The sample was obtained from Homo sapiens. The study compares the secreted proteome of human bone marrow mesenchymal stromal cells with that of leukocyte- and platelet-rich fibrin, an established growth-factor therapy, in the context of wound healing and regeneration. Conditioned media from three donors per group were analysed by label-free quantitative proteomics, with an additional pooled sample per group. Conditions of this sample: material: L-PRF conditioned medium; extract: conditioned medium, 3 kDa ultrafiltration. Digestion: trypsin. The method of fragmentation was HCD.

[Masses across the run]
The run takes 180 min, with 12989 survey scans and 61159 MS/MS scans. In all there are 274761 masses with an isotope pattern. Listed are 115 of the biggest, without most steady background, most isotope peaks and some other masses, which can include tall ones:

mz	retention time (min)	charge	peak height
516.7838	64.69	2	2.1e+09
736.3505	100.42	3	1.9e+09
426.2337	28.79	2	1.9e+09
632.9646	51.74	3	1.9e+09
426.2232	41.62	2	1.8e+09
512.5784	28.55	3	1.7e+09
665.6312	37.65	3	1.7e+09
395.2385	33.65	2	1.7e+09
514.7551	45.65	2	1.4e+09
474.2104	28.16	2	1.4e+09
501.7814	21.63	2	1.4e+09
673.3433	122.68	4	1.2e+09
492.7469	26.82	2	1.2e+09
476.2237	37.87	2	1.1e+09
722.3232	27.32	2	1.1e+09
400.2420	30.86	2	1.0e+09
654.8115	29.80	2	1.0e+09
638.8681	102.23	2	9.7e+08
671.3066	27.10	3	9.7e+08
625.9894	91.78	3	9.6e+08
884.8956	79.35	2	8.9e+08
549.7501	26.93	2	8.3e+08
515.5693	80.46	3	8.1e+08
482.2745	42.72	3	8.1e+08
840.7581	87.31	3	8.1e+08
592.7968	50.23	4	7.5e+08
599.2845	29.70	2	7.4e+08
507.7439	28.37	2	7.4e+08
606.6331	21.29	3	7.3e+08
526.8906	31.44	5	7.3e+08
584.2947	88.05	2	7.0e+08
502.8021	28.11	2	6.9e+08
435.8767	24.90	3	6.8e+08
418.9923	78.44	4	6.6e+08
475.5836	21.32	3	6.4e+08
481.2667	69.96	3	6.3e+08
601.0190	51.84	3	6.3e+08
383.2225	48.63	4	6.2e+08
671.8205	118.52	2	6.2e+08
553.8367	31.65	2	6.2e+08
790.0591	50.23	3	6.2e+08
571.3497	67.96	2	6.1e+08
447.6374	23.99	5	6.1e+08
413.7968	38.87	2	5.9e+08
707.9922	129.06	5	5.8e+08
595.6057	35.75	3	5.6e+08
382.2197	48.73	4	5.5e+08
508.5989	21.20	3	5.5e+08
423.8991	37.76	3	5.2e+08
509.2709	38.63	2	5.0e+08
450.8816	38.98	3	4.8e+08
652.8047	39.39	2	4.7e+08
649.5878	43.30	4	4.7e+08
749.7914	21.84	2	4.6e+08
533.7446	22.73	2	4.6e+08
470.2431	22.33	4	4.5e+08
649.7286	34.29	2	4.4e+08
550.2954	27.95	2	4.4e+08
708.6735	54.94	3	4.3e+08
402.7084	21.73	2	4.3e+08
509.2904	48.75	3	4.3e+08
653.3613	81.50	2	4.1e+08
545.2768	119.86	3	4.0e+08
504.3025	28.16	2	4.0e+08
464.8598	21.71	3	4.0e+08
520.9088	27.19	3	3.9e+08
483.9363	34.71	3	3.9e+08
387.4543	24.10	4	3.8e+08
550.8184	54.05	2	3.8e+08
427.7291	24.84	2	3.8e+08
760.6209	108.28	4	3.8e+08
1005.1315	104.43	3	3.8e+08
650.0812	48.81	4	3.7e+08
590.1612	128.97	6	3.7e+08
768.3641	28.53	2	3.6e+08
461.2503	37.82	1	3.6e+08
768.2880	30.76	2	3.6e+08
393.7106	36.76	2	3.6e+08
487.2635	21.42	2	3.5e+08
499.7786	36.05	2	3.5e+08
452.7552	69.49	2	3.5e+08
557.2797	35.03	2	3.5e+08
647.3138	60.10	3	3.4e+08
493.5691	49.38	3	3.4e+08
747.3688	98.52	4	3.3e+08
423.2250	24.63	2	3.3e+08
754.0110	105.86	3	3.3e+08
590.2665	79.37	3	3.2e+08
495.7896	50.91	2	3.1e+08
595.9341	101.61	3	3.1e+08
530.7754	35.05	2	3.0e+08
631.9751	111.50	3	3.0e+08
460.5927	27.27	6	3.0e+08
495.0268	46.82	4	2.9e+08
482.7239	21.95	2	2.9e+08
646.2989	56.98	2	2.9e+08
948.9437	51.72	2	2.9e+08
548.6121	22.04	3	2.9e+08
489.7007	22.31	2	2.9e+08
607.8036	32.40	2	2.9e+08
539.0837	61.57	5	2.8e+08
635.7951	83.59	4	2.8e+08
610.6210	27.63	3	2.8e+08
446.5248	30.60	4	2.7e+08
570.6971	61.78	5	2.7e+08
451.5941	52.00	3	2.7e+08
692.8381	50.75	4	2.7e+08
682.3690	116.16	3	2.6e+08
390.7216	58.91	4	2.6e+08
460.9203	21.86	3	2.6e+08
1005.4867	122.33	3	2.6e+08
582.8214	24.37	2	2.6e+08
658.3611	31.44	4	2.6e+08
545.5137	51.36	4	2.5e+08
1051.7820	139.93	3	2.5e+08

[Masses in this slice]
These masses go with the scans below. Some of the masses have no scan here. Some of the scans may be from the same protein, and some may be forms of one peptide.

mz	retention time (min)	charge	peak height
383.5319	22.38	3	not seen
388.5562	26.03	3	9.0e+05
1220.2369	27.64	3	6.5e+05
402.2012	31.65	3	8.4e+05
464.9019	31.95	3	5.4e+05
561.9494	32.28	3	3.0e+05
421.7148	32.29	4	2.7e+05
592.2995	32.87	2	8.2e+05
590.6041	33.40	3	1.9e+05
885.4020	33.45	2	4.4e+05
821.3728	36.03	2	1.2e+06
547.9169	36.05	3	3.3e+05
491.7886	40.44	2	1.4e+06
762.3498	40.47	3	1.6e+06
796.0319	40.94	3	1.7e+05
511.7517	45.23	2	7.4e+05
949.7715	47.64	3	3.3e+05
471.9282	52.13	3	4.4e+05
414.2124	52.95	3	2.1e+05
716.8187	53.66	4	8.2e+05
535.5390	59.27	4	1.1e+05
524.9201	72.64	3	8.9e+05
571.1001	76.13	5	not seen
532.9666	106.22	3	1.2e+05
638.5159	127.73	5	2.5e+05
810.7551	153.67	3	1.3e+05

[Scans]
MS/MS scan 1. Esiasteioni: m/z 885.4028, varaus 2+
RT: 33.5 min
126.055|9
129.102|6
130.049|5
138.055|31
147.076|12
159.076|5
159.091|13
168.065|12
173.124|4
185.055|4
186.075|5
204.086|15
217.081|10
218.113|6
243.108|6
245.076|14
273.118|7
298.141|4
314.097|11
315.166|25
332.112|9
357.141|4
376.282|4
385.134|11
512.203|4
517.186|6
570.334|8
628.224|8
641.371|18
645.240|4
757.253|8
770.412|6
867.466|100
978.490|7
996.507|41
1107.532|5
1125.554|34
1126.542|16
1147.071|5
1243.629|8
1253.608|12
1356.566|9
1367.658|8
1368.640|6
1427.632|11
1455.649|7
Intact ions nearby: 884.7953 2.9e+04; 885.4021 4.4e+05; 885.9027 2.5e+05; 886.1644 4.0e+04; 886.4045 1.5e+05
Proposed peptide: DESANQEEPEARVPAQ (0.99)
Source protein: Vasodilator-stimulated phosphoprotein (VASP, P50552)
Fragment assignments: y1 = 147.076, y2 = 218.113, y3 = 315.166, y5 = 570.334, y6 = 641.371, y7 = 770.412, y8 = 867.466, y9 = 996.507, y10 = 1125.554, y11 = 1253.608, y12 = 1367.658, b2 = 245.076, b3 = 332.112, b5 = 517.186, b6 = 645.240, b12 = 1356.566, y1-NH3 = 130.049, y3-NH3 = 298.141, y9-H2O = 978.490, y10-H2O = 1107.532, b3-H2O = 314.097, b4-H2O = 385.134, b6-NH3 = 628.224, b7-NH3 = 757.253, a2 = 217.081, int SA = 159.076, int NQ = 243.108, int SAN = 273.118

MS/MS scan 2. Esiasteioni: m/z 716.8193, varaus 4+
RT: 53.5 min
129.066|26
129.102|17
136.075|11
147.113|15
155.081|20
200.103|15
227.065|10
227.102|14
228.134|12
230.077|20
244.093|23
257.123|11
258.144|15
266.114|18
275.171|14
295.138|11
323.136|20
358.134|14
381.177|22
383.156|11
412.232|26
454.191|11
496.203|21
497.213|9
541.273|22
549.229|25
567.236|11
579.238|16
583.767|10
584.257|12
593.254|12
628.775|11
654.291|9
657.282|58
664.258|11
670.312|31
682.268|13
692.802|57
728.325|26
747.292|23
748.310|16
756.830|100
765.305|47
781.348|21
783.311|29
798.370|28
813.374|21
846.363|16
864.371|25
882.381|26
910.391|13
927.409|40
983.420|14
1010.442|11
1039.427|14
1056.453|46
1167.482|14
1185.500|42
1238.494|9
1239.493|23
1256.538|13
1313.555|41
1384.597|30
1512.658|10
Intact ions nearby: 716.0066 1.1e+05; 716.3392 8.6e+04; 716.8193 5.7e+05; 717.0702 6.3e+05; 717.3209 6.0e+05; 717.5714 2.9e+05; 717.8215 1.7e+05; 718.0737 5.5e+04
Proposed peptide: EGPGPEDTVQDNLGAAGAEEEQEEHQK (0.99)
Source protein: Lymphocyte-specific protein 1 (LSP1, P33241)
Fragment assignments: y1 = 147.113, y2 = 275.171, y3 = 412.232, y4 = 541.273, y5 = 670.312, y6 = 798.370, y7 = 927.409, y8 = 1056.453, y9 = 1185.500, y9++ = 593.254, y10 = 1256.538, y10++ = 628.775, y11 = 1313.555, y11++ = 657.282, y12 = 1384.597, y12++ = 692.802, y13++ = 728.325, y14 = 1512.658, y14++ = 756.830, y15++ = 813.374, b6 = 567.236, b7 = 682.268, b8 = 783.311, b9 = 882.381, b10 = 1010.442, y1-H2O = 129.102, y2-NH3 = 258.144, y6-NH3 = 781.348, y7-NH3 = 910.391, y8-NH3 = 1039.427, y9-H2O = 1167.482, y14-NH3++ = 748.310, y18-NH3++ = 983.420, b3-H2O = 266.114, b4-H2O = 323.136, b6-H2O = 549.229, b7-H2O = 664.258, b8-H2O = 765.305, b9-H2O = 864.371, int GA = 129.066, int GP = 155.081, int GAA = 200.103, int PE = 227.102, int VQ = 228.134, int DN = 230.077, int QD = 244.093, int GAAG = 257.123, int QDN = 358.134, int PGPE = 381.177, int PGPED = 496.203

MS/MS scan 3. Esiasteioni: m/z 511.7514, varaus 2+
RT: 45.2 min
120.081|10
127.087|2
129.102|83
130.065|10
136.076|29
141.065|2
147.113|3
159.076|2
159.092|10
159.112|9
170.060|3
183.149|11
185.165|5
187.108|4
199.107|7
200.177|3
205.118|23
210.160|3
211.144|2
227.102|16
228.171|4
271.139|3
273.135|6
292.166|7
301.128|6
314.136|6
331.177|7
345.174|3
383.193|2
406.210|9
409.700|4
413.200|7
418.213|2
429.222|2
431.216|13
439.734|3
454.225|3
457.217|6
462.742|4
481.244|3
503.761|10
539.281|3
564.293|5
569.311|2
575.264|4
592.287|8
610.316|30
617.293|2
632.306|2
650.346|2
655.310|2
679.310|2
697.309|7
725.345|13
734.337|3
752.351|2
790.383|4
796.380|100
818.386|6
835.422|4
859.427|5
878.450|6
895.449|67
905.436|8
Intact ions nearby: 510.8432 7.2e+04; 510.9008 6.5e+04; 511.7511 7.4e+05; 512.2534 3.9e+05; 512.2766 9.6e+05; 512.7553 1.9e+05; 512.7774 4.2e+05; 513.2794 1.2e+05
Proposed peptide: YKNWPESV (0.99)
Source protein: Proteoglycan 4 (PRG4, Q92954)
Fragment assignments: y2 = 205.118, y4 = 431.216, y5 = 617.293, y7 = 859.427, b2 = 292.166, b3 = 406.210, b4 = 592.287, b5++ = 345.174, b6 = 818.386, b6++ = 409.700, y2-H2O = 187.108, y4-H2O = 413.200, b4-NH3 = 575.264, a4 = 564.293, int PES = 314.136, int KNW = 429.222, imm. Y = 136.076, imm. W = 159.092

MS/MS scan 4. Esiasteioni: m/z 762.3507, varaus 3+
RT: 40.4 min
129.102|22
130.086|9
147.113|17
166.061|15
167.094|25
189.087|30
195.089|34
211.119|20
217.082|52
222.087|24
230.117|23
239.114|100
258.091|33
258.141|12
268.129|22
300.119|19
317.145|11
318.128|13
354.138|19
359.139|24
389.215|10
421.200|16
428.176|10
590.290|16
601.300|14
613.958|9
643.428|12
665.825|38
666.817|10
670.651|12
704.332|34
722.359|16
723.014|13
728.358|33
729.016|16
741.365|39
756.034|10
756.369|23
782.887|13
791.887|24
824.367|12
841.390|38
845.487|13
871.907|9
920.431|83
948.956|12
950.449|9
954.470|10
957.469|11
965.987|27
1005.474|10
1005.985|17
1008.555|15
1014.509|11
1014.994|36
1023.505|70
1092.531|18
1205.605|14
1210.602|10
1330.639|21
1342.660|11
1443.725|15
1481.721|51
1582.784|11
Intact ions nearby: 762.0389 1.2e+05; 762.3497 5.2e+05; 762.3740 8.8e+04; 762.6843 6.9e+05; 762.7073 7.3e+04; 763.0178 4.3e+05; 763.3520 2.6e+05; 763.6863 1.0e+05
Proposed peptide: SETQPC(+57.02)TPSSSDYSDLQRVK (0.99)
Source protein: Vasodilator-stimulated phosphoprotein (VASP, P50552)
Fragment assignments: y1 = 147.113, y5 = 643.428, y7 = 845.487, y8 = 1008.555, y10 = 1210.602, y13 = 1481.721, y13++ = 741.365, y14 = 1582.784, y14++ = 791.887, y15++ = 871.907, y16++ = 920.431, b2 = 217.082, b3 = 318.128, y1-H2O = 129.102, y1-NH3 = 130.086, y14-H2O++ = 782.887, b3-H2O = 300.119, b4-H2O = 428.176, a2 = 189.087, int PC(+57.02)T = 359.139

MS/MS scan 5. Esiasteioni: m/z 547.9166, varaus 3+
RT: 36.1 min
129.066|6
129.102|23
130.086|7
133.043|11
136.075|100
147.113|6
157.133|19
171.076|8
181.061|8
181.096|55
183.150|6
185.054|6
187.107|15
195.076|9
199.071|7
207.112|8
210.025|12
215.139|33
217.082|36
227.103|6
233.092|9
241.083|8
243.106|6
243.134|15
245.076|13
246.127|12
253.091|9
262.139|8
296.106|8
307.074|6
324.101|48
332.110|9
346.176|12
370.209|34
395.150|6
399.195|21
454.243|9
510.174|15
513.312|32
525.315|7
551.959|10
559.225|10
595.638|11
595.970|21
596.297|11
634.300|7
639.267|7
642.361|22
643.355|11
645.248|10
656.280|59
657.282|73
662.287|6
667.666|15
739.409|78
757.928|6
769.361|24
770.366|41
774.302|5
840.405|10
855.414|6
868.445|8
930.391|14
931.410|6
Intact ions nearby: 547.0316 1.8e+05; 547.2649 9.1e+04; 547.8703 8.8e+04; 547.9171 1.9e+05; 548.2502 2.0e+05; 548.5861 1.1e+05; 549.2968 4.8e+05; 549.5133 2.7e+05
Against scan 1, the neutral mass is about 128.06 Da lighter. The peaks in common include that scan's b2, b3 and b6. Moved by the same mass: that scan's y3 to 187.107 (y2 here), y6 to 513.312 (y5 here), y7 to 642.361 (y6 here), y8 to 739.409 (y7 here), y9 to 868.445 (y8 here).
Proposed peptide: DESANQEEPEARVPA (0.99)
Source protein: Vasodilator-stimulated phosphoprotein (VASP, P50552)
Fragment assignments: y2 = 187.107, y5 = 513.312, y6 = 642.361, y7 = 739.409, y7++ = 370.209, y8 = 868.445, b2 = 245.076, b3 = 332.110, b6 = 645.248, b7 = 774.302, a2 = 217.082, int PEAR = 454.243

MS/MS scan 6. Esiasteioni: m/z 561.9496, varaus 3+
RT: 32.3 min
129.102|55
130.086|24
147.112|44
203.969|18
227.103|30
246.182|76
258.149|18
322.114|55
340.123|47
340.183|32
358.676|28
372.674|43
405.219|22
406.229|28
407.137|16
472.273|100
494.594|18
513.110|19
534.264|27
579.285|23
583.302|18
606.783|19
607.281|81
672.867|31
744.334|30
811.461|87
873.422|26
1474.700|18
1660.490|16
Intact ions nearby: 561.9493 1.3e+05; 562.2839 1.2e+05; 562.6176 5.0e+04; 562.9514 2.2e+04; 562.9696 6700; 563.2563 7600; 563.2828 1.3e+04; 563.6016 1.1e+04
Proposed peptide: SDHPGIHEPLEPEVK (0.99)
Source protein: Carboxypeptidase N catalytic chain (CPN1, P15169)
Fragment assignments: y1 = 147.112, y2 = 246.182, y4 = 472.273, y7 = 811.461, y7++ = 406.229, y12++ = 672.867, y13+++ = 494.594, b3 = 340.123, b6 = 607.281, b7 = 744.334, b7++ = 372.674, b11++ = 606.783, y1-H2O = 129.102, y1-NH3 = 130.086, y5-H2O = 583.302, b3-H2O = 322.114, a6 = 579.285, int EP = 227.103, int EPL = 340.183, int PGIHE = 534.264

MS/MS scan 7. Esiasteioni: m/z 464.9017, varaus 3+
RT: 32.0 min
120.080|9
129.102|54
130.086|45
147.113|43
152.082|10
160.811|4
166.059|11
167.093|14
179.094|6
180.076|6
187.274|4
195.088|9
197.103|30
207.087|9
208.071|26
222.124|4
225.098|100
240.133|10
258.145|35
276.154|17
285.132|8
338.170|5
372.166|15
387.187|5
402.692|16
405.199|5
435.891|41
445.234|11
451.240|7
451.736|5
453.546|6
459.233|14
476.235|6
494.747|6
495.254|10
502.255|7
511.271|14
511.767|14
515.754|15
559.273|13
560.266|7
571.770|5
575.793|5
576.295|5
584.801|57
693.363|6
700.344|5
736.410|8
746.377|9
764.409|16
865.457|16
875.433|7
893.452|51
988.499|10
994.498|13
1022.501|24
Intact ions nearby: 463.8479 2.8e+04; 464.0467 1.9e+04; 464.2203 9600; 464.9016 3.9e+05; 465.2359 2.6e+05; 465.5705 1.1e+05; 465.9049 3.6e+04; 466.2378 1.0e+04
Proposed peptide: SHFFRELAEEK (0.99)
Source protein: Ferritin light chain (FTL, P02792)
Fragment assignments: y1 = 147.113, y2 = 276.154, y3 = 405.199, y4 = 476.235, y8++ = 511.271, y9++ = 584.801, y10+++ = 435.891, b2 = 225.098, b3 = 372.166, b5++ = 338.170, b6++ = 402.692, b7++ = 459.233, b8 = 988.499, b8++ = 494.747, b9++ = 559.273, y1-H2O = 129.102, y1-NH3 = 130.086, y2-H2O = 258.145, y3-H2O = 387.187, y6-H2O = 700.344, y9-H2O++ = 575.793, y9-NH3++ = 576.295, b2-H2O = 207.087, a2 = 197.103, int HF = 285.132, int FFR = 451.240, imm. F = 120.080, y8++ iso1 = 511.767

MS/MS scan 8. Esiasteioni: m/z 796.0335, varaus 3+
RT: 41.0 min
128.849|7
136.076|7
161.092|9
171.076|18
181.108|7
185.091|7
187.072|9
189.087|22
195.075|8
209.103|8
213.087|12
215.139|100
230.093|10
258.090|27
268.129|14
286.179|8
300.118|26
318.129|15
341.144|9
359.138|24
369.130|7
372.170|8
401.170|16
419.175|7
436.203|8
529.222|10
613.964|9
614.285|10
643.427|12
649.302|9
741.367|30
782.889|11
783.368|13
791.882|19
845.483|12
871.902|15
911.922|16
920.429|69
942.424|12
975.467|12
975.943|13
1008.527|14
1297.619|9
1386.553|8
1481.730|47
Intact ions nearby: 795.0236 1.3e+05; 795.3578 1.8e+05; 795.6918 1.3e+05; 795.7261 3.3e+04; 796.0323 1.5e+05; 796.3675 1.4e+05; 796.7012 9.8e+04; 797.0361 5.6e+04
Against scan 4, the neutral mass is about 101.05 Da heavier. The peaks in common include scan 4's y5, y7, y13, y13++, y14++, y15++ and y16++. Moved by the same mass: that scan's b2 to 318.129 (b3 here), b3 to 419.175 (b4 here).
Proposed peptide: TSETQPC(+57.02)TPSSSDYSDLQRVK (0.99)
Source protein: Vasodilator-stimulated phosphoprotein (VASP, P50552)
Fragment assignments: y5 = 643.427, y7 = 845.483, y8 = 1008.527, y11 = 1297.619, y13 = 1481.730, y13++ = 741.367, y14++ = 791.882, y15++ = 871.902, y16++ = 920.429, b2 = 189.087, b3 = 318.129, b4 = 419.175, y14-H2O++ = 782.889, y14-NH3++ = 783.368, y16-NH3++ = 911.922, y17-H2O++ = 975.467, y17-NH3++ = 975.943, b2-H2O = 171.076, b3-H2O = 300.118, b4-H2O = 401.170, b5-H2O = 529.222, a2 = 161.092, int PS = 185.091, int PC(+57.02)-CO = 230.093, int PC(+57.02) = 258.090, int PC(+57.02)T = 359.138, imm. Y = 136.076

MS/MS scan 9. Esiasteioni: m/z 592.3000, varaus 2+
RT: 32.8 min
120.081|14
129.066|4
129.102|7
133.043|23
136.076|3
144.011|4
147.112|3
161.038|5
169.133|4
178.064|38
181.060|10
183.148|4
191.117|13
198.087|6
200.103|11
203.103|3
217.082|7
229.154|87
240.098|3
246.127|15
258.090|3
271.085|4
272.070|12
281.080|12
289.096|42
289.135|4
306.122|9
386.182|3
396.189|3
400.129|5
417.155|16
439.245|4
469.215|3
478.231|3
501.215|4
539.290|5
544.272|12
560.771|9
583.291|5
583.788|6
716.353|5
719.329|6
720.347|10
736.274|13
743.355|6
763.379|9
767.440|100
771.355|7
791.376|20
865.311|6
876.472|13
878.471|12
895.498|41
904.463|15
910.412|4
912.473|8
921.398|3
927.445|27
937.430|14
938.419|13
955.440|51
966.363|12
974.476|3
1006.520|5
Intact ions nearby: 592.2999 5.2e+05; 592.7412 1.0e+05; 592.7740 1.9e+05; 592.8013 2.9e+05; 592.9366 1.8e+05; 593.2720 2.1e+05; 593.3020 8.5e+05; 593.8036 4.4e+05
Proposed peptide: C(+57.02)QQPRTPSPL (0.75)
Source protein: Lymphocyte-specific protein 1 (LSP1, P33241), if the peptide is right
Fragment assignments: y2 = 229.154, y7 = 767.440, y8 = 895.498, b2 = 289.096, b3 = 417.155, b6 = 771.355, b6++ = 386.182, b8 = 955.440, y8-NH3 = 878.471, y8-H2O++ = 439.245, b2-H2O = 271.085, b2-NH3 = 272.070, b3-NH3 = 400.129, b8-H2O = 937.430, b8-NH3 = 938.419, b8-H2O++ = 469.215, a1 = 133.043, a8 = 927.445, precursor-H2O++ = 583.291, precursor-NH3++ = 583.788, int PRTPS = 539.290

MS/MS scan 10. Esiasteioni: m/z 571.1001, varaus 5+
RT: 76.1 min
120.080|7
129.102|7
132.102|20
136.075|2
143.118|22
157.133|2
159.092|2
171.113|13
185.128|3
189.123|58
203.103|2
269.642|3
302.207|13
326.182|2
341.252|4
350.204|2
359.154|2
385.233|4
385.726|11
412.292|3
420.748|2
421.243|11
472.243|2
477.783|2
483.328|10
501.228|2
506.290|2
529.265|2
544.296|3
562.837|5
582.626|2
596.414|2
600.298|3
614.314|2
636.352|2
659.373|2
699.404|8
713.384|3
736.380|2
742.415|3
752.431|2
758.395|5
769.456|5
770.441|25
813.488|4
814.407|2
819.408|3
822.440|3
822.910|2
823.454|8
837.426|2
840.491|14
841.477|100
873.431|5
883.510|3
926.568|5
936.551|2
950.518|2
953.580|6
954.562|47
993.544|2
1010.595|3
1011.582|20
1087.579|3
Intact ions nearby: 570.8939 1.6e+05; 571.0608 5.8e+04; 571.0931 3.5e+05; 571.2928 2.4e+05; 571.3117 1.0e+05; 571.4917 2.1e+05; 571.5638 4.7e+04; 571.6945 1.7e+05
Proposed peptide: FSHPPIGTVGLTEDEAIHKYGIENVK (0.90)
Source protein: Glutathione reductase, mitochondrial (GSR, P00390)
Fragment assignments: y6 = 659.373, y7 = 822.440, y8 = 950.518, y9 = 1087.579, y9++ = 544.296, y11++ = 636.352, y13++ = 758.395, y14++ = 822.910, y15++ = 873.431, y15+++ = 582.626, b7 = 736.380, b8 = 837.426, y1-H2O = 129.102, y4-NH3 = 472.243, y14-NH3++ = 814.407, b8-H2O = 819.408, imm. F = 120.080, imm. Y = 136.075

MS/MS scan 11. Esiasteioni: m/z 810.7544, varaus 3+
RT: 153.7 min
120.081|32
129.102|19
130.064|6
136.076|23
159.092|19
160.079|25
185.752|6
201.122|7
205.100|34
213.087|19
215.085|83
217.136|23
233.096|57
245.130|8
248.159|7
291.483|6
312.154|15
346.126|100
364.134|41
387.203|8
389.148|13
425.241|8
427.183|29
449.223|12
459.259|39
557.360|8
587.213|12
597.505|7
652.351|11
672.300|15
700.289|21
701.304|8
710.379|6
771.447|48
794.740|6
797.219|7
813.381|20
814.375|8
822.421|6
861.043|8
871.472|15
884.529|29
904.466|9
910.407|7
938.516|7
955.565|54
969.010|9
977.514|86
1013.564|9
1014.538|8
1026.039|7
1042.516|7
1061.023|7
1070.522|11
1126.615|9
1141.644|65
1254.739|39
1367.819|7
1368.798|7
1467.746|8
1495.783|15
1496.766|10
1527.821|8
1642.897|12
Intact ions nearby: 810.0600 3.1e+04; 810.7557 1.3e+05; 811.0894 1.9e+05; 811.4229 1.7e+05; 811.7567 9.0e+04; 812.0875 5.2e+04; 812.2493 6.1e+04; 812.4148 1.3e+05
Proposed peptide: MTMIPDVDC(+57.02)LLWAIGRVPNTK (0.99)
Source protein: Glutathione reductase, mitochondrial (GSR, P00390)
Fragment assignments: y2 = 248.159, y4 = 459.259, y7 = 771.447, y8 = 884.529, y9 = 955.565, y10 = 1141.644, y11 = 1254.739, y12 = 1367.819, y13 = 1527.821, y14 = 1642.897, y15++ = 871.472, y17++ = 977.514, b2 = 233.096, b3 = 364.134, y1-H2O = 129.102, y17-NH3++ = 969.010, b2-H2O = 215.085, b3-H2O = 346.126, a2 = 205.100, int PD = 213.087, int MI-CO = 217.136, int MI = 245.130, int PDV = 312.154, int C(+57.02)LL = 387.203, int DC(+57.02)L = 389.148, int IPDV = 425.241, int PDVD = 427.183, int PDVDC(+57.02) = 587.213, imm. W = 159.092

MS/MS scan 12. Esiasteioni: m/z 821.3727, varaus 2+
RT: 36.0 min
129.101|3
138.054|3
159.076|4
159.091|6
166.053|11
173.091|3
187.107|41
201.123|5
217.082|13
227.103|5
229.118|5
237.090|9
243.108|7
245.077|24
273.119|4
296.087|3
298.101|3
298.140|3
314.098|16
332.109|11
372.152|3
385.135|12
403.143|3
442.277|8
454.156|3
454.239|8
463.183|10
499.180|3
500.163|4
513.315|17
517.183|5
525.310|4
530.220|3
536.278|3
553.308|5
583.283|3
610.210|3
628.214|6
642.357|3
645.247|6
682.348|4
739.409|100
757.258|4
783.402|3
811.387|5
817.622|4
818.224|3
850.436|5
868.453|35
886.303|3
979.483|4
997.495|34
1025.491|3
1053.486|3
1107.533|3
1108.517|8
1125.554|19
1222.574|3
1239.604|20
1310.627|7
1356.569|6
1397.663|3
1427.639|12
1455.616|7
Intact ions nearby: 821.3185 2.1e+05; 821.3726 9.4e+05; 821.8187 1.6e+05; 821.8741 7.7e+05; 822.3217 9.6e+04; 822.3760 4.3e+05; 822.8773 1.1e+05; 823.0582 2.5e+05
Same neutral mass as scan 5, in a different charge state and at about the same time. Recurring here: scan 5's b2, b3, b6, y2, y5, y6, y7 and y8.
Proposed peptide: DESANQEEPEARVPA (0.99)
Source protein: Vasodilator-stimulated phosphoprotein (VASP, P50552)
Fragment assignments: y2 = 187.107, y4 = 442.277, y5 = 513.315, y6 = 642.357, y7 = 739.409, y8 = 868.453, y9 = 997.495, y10 = 1125.554, y11 = 1239.604, y12 = 1310.627, y13 = 1397.663, b2 = 245.077, b3 = 332.109, b4 = 403.143, b5 = 517.183, b6 = 645.247, b12 = 1356.569, y8-H2O = 850.436, y9-H2O = 979.483, y10-H2O = 1107.533, y10-NH3 = 1108.517, y11-NH3 = 1222.574, b3-H2O = 314.098, b4-H2O = 385.135, b5-H2O = 499.180, b5-NH3 = 500.163, b6-NH3 = 628.214, b7-NH3 = 757.258, b8-NH3 = 886.303, a2 = 217.082, int SA = 159.076, int EP = 227.103, int NQ = 243.108, int SAN = 273.119, int PEA = 298.140, int NQE = 372.152, int PEAR = 454.239, int PEARV = 553.308

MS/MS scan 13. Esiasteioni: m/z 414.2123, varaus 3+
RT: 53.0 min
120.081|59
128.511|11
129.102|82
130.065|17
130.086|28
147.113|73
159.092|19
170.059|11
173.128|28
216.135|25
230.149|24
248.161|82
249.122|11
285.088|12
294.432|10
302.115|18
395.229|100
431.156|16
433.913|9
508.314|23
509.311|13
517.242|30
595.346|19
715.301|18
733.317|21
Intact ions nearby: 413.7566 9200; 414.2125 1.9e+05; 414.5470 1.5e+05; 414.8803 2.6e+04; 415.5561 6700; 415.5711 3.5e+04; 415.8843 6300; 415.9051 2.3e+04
Proposed peptide: SKWDESIFTK (0.99)
Source protein: Tetraspanin-14 (TSPAN14, Q8NG11)
Fragment assignments: y1 = 147.113, y2 = 248.161, y3 = 395.229, y4 = 508.314, y5 = 595.346, b2 = 216.135, b4 = 517.242, b6 = 733.317, y1-H2O = 129.102, y1-NH3 = 130.086, y2-H2O = 230.149, b6-H2O = 715.301, int FT = 249.122, int WD = 302.115, int WDE = 431.156, imm. F = 120.081, imm. W = 159.092

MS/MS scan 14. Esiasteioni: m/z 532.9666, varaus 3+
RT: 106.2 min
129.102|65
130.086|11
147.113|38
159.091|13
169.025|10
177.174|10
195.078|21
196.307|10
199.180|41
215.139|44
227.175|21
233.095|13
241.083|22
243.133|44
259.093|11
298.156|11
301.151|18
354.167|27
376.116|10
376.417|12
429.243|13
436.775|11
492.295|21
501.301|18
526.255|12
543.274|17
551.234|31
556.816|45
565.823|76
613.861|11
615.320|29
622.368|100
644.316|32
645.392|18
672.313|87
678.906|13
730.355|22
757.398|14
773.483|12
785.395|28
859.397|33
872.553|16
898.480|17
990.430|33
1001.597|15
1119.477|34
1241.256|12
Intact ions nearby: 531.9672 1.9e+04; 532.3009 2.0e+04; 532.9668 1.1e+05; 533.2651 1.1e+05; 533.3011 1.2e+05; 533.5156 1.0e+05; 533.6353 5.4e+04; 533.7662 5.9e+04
Proposed peptide: (-17.03)-QELLEEVKKELQK (0.99)
Source protein: Vasodilator-stimulated phosphoprotein (VASP, P50552)
Fragment assignments: y1 = 147.113, y5 = 645.392, y6 = 773.483, y7 = 872.553, y7++ = 436.775, y8 = 1001.597, y8++ = 501.301, y9++ = 565.823, y10++ = 622.368, y11++ = 678.906, b2 = 241.083, b3 = 354.167, y1-H2O = 129.102, y1-NH3 = 130.086, y8-H2O++ = 492.295, y9-H2O++ = 556.816, y10-NH3++ = 613.861

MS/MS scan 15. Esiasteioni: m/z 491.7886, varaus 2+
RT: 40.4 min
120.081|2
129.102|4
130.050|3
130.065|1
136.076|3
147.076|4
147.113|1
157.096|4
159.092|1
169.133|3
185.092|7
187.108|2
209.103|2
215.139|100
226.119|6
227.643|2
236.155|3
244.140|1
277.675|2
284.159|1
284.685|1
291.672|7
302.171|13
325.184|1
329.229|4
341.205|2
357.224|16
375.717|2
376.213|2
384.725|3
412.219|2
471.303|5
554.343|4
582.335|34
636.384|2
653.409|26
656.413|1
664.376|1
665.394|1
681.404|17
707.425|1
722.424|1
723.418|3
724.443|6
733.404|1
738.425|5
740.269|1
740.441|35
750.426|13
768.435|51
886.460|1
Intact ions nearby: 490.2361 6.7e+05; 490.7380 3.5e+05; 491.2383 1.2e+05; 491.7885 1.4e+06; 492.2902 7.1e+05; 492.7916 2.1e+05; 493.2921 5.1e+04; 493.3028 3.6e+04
Proposed peptide: RSIPQVSPV (0.99)
Source protein: Carboxypeptidase N catalytic chain (CPN1, P15169)
Fragment assignments: y2 = 215.139, y3 = 302.171, b2 = 244.140, b3 = 357.224, b4++ = 227.643, b5 = 582.335, b5++ = 291.672, b6 = 681.404, b6++ = 341.205, b7 = 768.435, b7++ = 384.725, y3-H2O = 284.159, b6-NH3 = 664.376, b7-H2O = 750.426, b7-H2O++ = 375.717, a3 = 329.229, a5 = 554.343, a6 = 653.409, a7 = 740.441, int SP-CO = 157.096, int SP = 185.092, int VS = 187.108, int PQ = 226.119, int PQV = 325.184, int PQVS = 412.219

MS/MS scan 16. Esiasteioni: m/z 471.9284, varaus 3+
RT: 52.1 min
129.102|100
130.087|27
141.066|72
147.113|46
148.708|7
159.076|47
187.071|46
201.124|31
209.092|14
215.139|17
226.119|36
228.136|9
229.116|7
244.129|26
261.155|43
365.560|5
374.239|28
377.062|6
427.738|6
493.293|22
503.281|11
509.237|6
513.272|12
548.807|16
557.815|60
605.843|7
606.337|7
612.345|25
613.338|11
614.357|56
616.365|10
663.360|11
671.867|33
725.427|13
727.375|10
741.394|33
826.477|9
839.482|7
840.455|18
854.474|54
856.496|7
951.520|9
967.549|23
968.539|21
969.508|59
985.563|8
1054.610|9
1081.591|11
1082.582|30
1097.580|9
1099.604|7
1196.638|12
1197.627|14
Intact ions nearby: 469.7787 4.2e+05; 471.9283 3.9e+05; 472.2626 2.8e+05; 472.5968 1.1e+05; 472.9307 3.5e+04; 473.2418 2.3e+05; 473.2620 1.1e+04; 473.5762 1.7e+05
Proposed peptide: ADIENRVLELNK (0.99)
Source protein: Tyrosine-protein phosphatase non-receptor type 6 (PTPN6, P29350)
Fragment assignments: y1 = 147.113, y2 = 261.155, y3 = 374.239, y4 = 503.281, y5 = 616.365, y8++ = 493.293, y9++ = 557.815, y10++ = 614.357, y11++ = 671.867, b2 = 187.071, y1-H2O = 129.102, y1-NH3 = 130.087, y2-NH3 = 244.129, y8-NH3 = 968.539, y9-NH3 = 1097.580, y9-H2O++ = 548.807, y10-NH3++ = 605.843, y11-NH3++ = 663.360, a2 = 159.076, int DI-CO = 201.124, int LN = 228.136, int DI = 229.116

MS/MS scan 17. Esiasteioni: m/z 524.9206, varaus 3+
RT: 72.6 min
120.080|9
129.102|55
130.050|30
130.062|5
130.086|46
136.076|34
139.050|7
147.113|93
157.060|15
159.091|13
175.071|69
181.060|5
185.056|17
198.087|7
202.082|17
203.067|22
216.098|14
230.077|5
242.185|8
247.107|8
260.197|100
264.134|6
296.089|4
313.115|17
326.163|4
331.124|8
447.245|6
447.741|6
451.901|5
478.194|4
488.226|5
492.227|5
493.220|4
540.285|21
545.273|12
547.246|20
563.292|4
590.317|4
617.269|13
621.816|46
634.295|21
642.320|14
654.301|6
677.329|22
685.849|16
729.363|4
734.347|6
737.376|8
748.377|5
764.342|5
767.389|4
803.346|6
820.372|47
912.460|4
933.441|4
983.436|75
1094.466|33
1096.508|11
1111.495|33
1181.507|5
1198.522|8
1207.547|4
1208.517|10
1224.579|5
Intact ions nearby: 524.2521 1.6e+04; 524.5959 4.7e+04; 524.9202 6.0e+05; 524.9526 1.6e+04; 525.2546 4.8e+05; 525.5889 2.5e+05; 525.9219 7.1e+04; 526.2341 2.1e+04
Proposed peptide: DSQYWRFTNDIK (0.99)
Source protein: Proteoglycan 4 (PRG4, Q92954)
Fragment assignments: y1 = 147.113, y2 = 260.197, y5 = 590.317, y6 = 737.376, y7++ = 447.245, y8++ = 540.285, y9++ = 621.816, y10++ = 685.849, y11++ = 729.363, b2 = 203.067, b3 = 331.124, b7 = 983.436, b7++ = 492.227, b9 = 1198.522, y1-H2O = 129.102, y1-NH3 = 130.086, y2-H2O = 242.185, y10-NH3++ = 677.329, b2-H2O = 185.056, b3-H2O = 313.115, b9-NH3 = 1181.507, a2 = 175.071, int SQ-H2O = 198.087, int ND-CO = 202.082, int SQ = 216.098, int ND = 230.077, int FTND = 478.194, imm. F = 120.080, imm. Y = 136.076, imm. W = 159.091

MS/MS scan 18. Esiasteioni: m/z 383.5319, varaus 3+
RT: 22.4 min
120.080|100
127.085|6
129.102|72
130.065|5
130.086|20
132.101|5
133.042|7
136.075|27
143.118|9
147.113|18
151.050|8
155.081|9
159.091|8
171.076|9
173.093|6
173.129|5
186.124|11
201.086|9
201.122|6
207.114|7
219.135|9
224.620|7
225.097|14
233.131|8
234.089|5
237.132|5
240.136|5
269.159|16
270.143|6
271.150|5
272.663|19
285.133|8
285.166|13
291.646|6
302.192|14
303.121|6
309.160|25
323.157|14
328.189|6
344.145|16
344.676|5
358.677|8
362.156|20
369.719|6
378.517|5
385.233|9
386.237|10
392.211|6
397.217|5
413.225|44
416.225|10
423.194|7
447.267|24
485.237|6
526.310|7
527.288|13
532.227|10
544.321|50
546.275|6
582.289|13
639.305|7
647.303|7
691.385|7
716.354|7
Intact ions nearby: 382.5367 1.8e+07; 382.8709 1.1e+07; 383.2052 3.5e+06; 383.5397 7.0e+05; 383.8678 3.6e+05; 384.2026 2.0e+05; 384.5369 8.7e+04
Proposed peptide: RQQPGPSEHI (0.90)
Source protein: Vasodilator-stimulated phosphoprotein (VASP, P50552)
Fragment assignments: y1 = 132.101, y2 = 269.159, y4 = 485.237, y5 = 582.289, y5++ = 291.646, y6 = 639.305, b2 = 285.166, b3 = 413.225, b3++ = 207.114, a3 = 385.233

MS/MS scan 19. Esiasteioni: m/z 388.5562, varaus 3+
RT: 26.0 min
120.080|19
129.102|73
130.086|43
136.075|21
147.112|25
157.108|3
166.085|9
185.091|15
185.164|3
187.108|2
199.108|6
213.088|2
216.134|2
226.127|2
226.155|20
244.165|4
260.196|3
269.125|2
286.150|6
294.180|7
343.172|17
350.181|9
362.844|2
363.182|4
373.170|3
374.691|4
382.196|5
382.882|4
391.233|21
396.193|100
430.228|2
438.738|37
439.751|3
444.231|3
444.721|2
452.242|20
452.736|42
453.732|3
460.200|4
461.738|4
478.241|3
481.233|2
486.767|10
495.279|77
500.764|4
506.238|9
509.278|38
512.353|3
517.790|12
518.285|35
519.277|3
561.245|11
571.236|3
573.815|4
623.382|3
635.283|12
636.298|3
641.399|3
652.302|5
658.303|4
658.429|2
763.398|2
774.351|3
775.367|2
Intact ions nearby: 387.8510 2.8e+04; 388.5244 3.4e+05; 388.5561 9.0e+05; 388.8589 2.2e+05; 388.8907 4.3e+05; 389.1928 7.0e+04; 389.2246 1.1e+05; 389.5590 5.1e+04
Proposed peptide: REGYERLLK (0.99)
Source protein: Ferritin light chain (FTL, P02792)
Fragment assignments: y1 = 147.112, y2 = 260.196, y5 = 658.429, y7++ = 439.751, b2 = 286.150, b3 = 343.172, b4 = 506.238, b5 = 635.283, b6++ = 396.193, b7++ = 452.736, b8++ = 509.278, y1-H2O = 129.102, y1-NH3 = 130.086, y4-NH3 = 512.353, y5-NH3 = 641.399, y8-H2O++ = 495.279, b2-NH3 = 269.125, b6-NH3 = 774.351, b7-NH3++ = 444.231, b8-NH3++ = 500.764, a4 = 478.241, precursor-NH3+++ = 382.882, imm. Y = 136.075

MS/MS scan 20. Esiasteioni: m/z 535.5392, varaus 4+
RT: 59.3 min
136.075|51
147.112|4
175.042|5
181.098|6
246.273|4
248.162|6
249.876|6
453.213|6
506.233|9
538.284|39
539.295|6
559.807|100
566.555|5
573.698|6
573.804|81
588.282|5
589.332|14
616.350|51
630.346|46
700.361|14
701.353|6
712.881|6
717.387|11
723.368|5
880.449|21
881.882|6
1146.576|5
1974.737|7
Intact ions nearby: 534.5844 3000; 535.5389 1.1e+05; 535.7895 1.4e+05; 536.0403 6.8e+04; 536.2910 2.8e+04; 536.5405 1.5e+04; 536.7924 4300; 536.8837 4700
Proposed peptide: RDAYVSRLNAIYQNNLTK (0.90)
Source protein: Glutathione reductase, mitochondrial (GSR, P00390)
Fragment assignments: y1 = 147.112, y2 = 248.162, y5 = 589.332, y6 = 717.387, y7 = 880.449, b4 = 506.233, b9++ = 538.284, b10++ = 573.804, b11++ = 630.346, y6-NH3 = 700.361, b5-NH3 = 588.282, imm. Y = 136.075

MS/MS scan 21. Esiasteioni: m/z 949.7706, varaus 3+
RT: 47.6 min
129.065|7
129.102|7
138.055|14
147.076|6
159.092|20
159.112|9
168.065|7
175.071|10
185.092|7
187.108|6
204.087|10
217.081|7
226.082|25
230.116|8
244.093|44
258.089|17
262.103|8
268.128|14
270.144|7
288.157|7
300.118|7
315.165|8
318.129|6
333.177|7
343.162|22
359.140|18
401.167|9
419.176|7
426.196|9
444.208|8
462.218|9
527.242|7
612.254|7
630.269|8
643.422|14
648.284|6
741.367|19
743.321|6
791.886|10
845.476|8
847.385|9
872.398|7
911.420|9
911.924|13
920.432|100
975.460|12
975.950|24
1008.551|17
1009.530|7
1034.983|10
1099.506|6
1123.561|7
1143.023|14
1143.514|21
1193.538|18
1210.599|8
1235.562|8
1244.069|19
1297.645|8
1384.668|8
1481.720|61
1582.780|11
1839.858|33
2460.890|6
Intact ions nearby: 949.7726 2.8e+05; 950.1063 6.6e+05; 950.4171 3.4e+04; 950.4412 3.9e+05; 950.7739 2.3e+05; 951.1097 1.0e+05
Against scan 8, this peptide measures about 461.21 Da heavier. Recurring here: scan 8's y5, y7, y11, y13, y13++, y14++ and y16++.
Proposed peptide: SSSVTTSETQPC(+57.02)TPSSSDYSDLQRVK (0.99)
Source protein: Vasodilator-stimulated phosphoprotein (VASP, P50552)
Fragment assignments: y5 = 643.422, y7 = 845.476, y8 = 1008.551, y9 = 1123.561, y10 = 1210.599, y11 = 1297.645, y12 = 1384.668, y13 = 1481.720, y13++ = 741.367, y14 = 1582.780, y14++ = 791.886, y16 = 1839.858, y16++ = 920.432, y18++ = 1034.983, y19++ = 1099.506, y20++ = 1143.023, y21++ = 1193.538, y22++ = 1244.069, b2 = 175.071, b3 = 262.103, b5 = 462.218, y1-H2O = 129.102, y16-H2O++ = 911.420, y16-NH3++ = 911.924, y17-H2O++ = 975.460, y17-NH3++ = 975.950, y22-NH3++ = 1235.562, b3-H2O = 244.093, b4-H2O = 343.162, b5-H2O = 444.208, a2 = 147.076, int SV-CO = 159.112, int PS = 185.092, int SV = 187.108, int SE = 217.081, int PC(+57.02) = 258.089, int SVT-H2O = 270.144, int SVT = 288.157, int TSE-H2O = 300.118, int TSE = 318.129, int PC(+57.02)T = 359.140, int TTSE = 419.176

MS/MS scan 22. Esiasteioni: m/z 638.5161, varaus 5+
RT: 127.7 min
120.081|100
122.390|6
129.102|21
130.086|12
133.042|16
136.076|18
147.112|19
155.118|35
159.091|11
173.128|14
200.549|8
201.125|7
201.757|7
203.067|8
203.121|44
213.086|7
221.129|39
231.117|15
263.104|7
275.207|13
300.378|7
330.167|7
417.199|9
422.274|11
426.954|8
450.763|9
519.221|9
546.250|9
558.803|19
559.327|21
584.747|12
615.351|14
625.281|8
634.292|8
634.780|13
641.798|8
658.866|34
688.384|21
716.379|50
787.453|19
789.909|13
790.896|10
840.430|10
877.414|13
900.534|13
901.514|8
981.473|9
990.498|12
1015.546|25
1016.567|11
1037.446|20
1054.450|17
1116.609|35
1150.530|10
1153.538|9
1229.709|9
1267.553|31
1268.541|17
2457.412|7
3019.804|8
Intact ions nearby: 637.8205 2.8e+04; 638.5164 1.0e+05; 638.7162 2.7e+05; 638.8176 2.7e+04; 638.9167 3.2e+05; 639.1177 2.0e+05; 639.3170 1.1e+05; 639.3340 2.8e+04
Proposed peptide: VMC(+57.02)EGGRYTVGGLETFDSLTDLVEHFKK (0.99)
Source protein: Tyrosine-protein phosphatase non-receptor type 6 (PTPN6, P29350)
Fragment assignments: y1 = 147.112, y2 = 275.207, y3 = 422.274, y4 = 559.327, y5 = 688.384, y6 = 787.453, y7 = 900.534, y7++ = 450.763, y8 = 1015.546, y9 = 1116.609, y9++ = 558.803, y10 = 1229.709, y10++ = 615.351, y11++ = 658.866, y12++ = 716.379, y13++ = 789.909, y14++ = 840.430, b2 = 231.117, b9 = 1054.450, b12 = 1267.553, b12++ = 634.292, y1-H2O = 129.102, y1-NH3 = 130.086, b9-NH3++ = 519.221, b12-H2O++ = 625.281, a2 = 203.121, int TV-CO = 173.128, int TV = 201.125, int DS = 203.067, int FD = 263.104, int LTD = 330.167, int DSLT = 417.199, imm. F = 120.081, imm. C(cam) = 133.042, imm. Y = 136.076

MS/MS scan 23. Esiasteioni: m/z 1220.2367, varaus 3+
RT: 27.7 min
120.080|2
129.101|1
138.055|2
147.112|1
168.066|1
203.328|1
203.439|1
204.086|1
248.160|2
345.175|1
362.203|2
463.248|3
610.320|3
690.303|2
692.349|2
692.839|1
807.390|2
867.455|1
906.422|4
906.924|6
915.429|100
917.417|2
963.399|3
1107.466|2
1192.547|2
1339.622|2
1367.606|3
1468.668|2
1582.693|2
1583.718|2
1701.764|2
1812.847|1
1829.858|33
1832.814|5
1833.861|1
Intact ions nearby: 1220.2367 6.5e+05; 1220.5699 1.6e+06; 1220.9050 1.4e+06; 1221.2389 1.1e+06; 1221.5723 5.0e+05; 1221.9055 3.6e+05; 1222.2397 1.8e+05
Proposed peptide: unassigned

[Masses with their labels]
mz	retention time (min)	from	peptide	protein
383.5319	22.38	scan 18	RQQPGPSEHI	VASP
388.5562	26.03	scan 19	REGYERLLK	FTL
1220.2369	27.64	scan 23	unknown	-
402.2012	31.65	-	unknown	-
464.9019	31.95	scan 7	SHFFRELAEEK	FTL
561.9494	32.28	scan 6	SDHPGIHEPLEPEVK	CPN1
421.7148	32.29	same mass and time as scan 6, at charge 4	SDHPGIHEPLEPEVK	CPN1
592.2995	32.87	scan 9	C(+57.02)QQPRTPSPL (uncertain)	LSP1, if the peptide is right
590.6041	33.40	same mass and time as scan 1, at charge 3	DESANQEEPEARVPAQ	VASP
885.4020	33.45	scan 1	DESANQEEPEARVPAQ	VASP
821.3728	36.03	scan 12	DESANQEEPEARVPA	VASP
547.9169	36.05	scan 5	DESANQEEPEARVPA	VASP
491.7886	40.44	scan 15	RSIPQVSPV	CPN1
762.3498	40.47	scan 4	SETQPC(+57.02)TPSSSDYSDLQRVK	VASP
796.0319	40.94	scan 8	TSETQPC(+57.02)TPSSSDYSDLQRVK	VASP
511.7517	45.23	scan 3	YKNWPESV	PRG4
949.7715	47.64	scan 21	SSSVTTSETQPC(+57.02)TPSSSDYSDLQRVK	VASP
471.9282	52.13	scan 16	ADIENRVLELNK	PTPN6
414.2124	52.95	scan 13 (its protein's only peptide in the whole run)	SKWDESIFTK	TSPAN14 (rests on one peptide)
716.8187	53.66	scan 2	EGPGPEDTVQDNLGAAGAEEEQEEHQK	LSP1
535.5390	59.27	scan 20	RDAYVSRLNAIYQNNLTK	GSR
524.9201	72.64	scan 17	DSQYWRFTNDIK	PRG4
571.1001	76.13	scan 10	FSHPPIGTVGLTEDEAIHKYGIENVK	GSR
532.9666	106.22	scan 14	(-17.03)-QELLEEVKKELQK	VASP
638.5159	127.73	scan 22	VMC(+57.02)EGGRYTVGGLETFDSLTDLVEHFKK	PTPN6
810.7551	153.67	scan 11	MTMIPDVDC(+57.02)LLWAIGRVPNTK	GSR

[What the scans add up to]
- Scans 1, 4, 5, 8, 12, 14, 18 and 21: 7 peptides of Vasodilator-stimulated phosphoprotein (VASP, P50552). These scans cover residues 143-152, 287-302 and 323-361 of its 380 residues.
- Scans 3 and 17: 2 peptides of Proteoglycan 4 (PRG4, Q92954). These scans cover residues 1213-1224 and 1252-1259 of its 1404 residues.
- Scans 6 and 15: 2 peptides of Carboxypeptidase N catalytic chain (CPN1, P15169). These scans cover residues 66-80 and 417-425 of its 458 residues.
- Scans 7 and 19: 2 peptides of Ferritin light chain (FTL, P02792). These scans cover residues 49-68 of its 175 residues.
- Scans 10, 11 and 20: 3 peptides of Glutathione reductase, mitochondrial (GSR, P00390). These scans cover residues 147-164, 320-340 and 416-441 of its 522 residues.
- Scans 16 and 22: 2 peptides of Tyrosine-protein phosphatase non-receptor type 6 (PTPN6, P29350). These scans cover residues 169-196 and 221-232 of its 595 residues.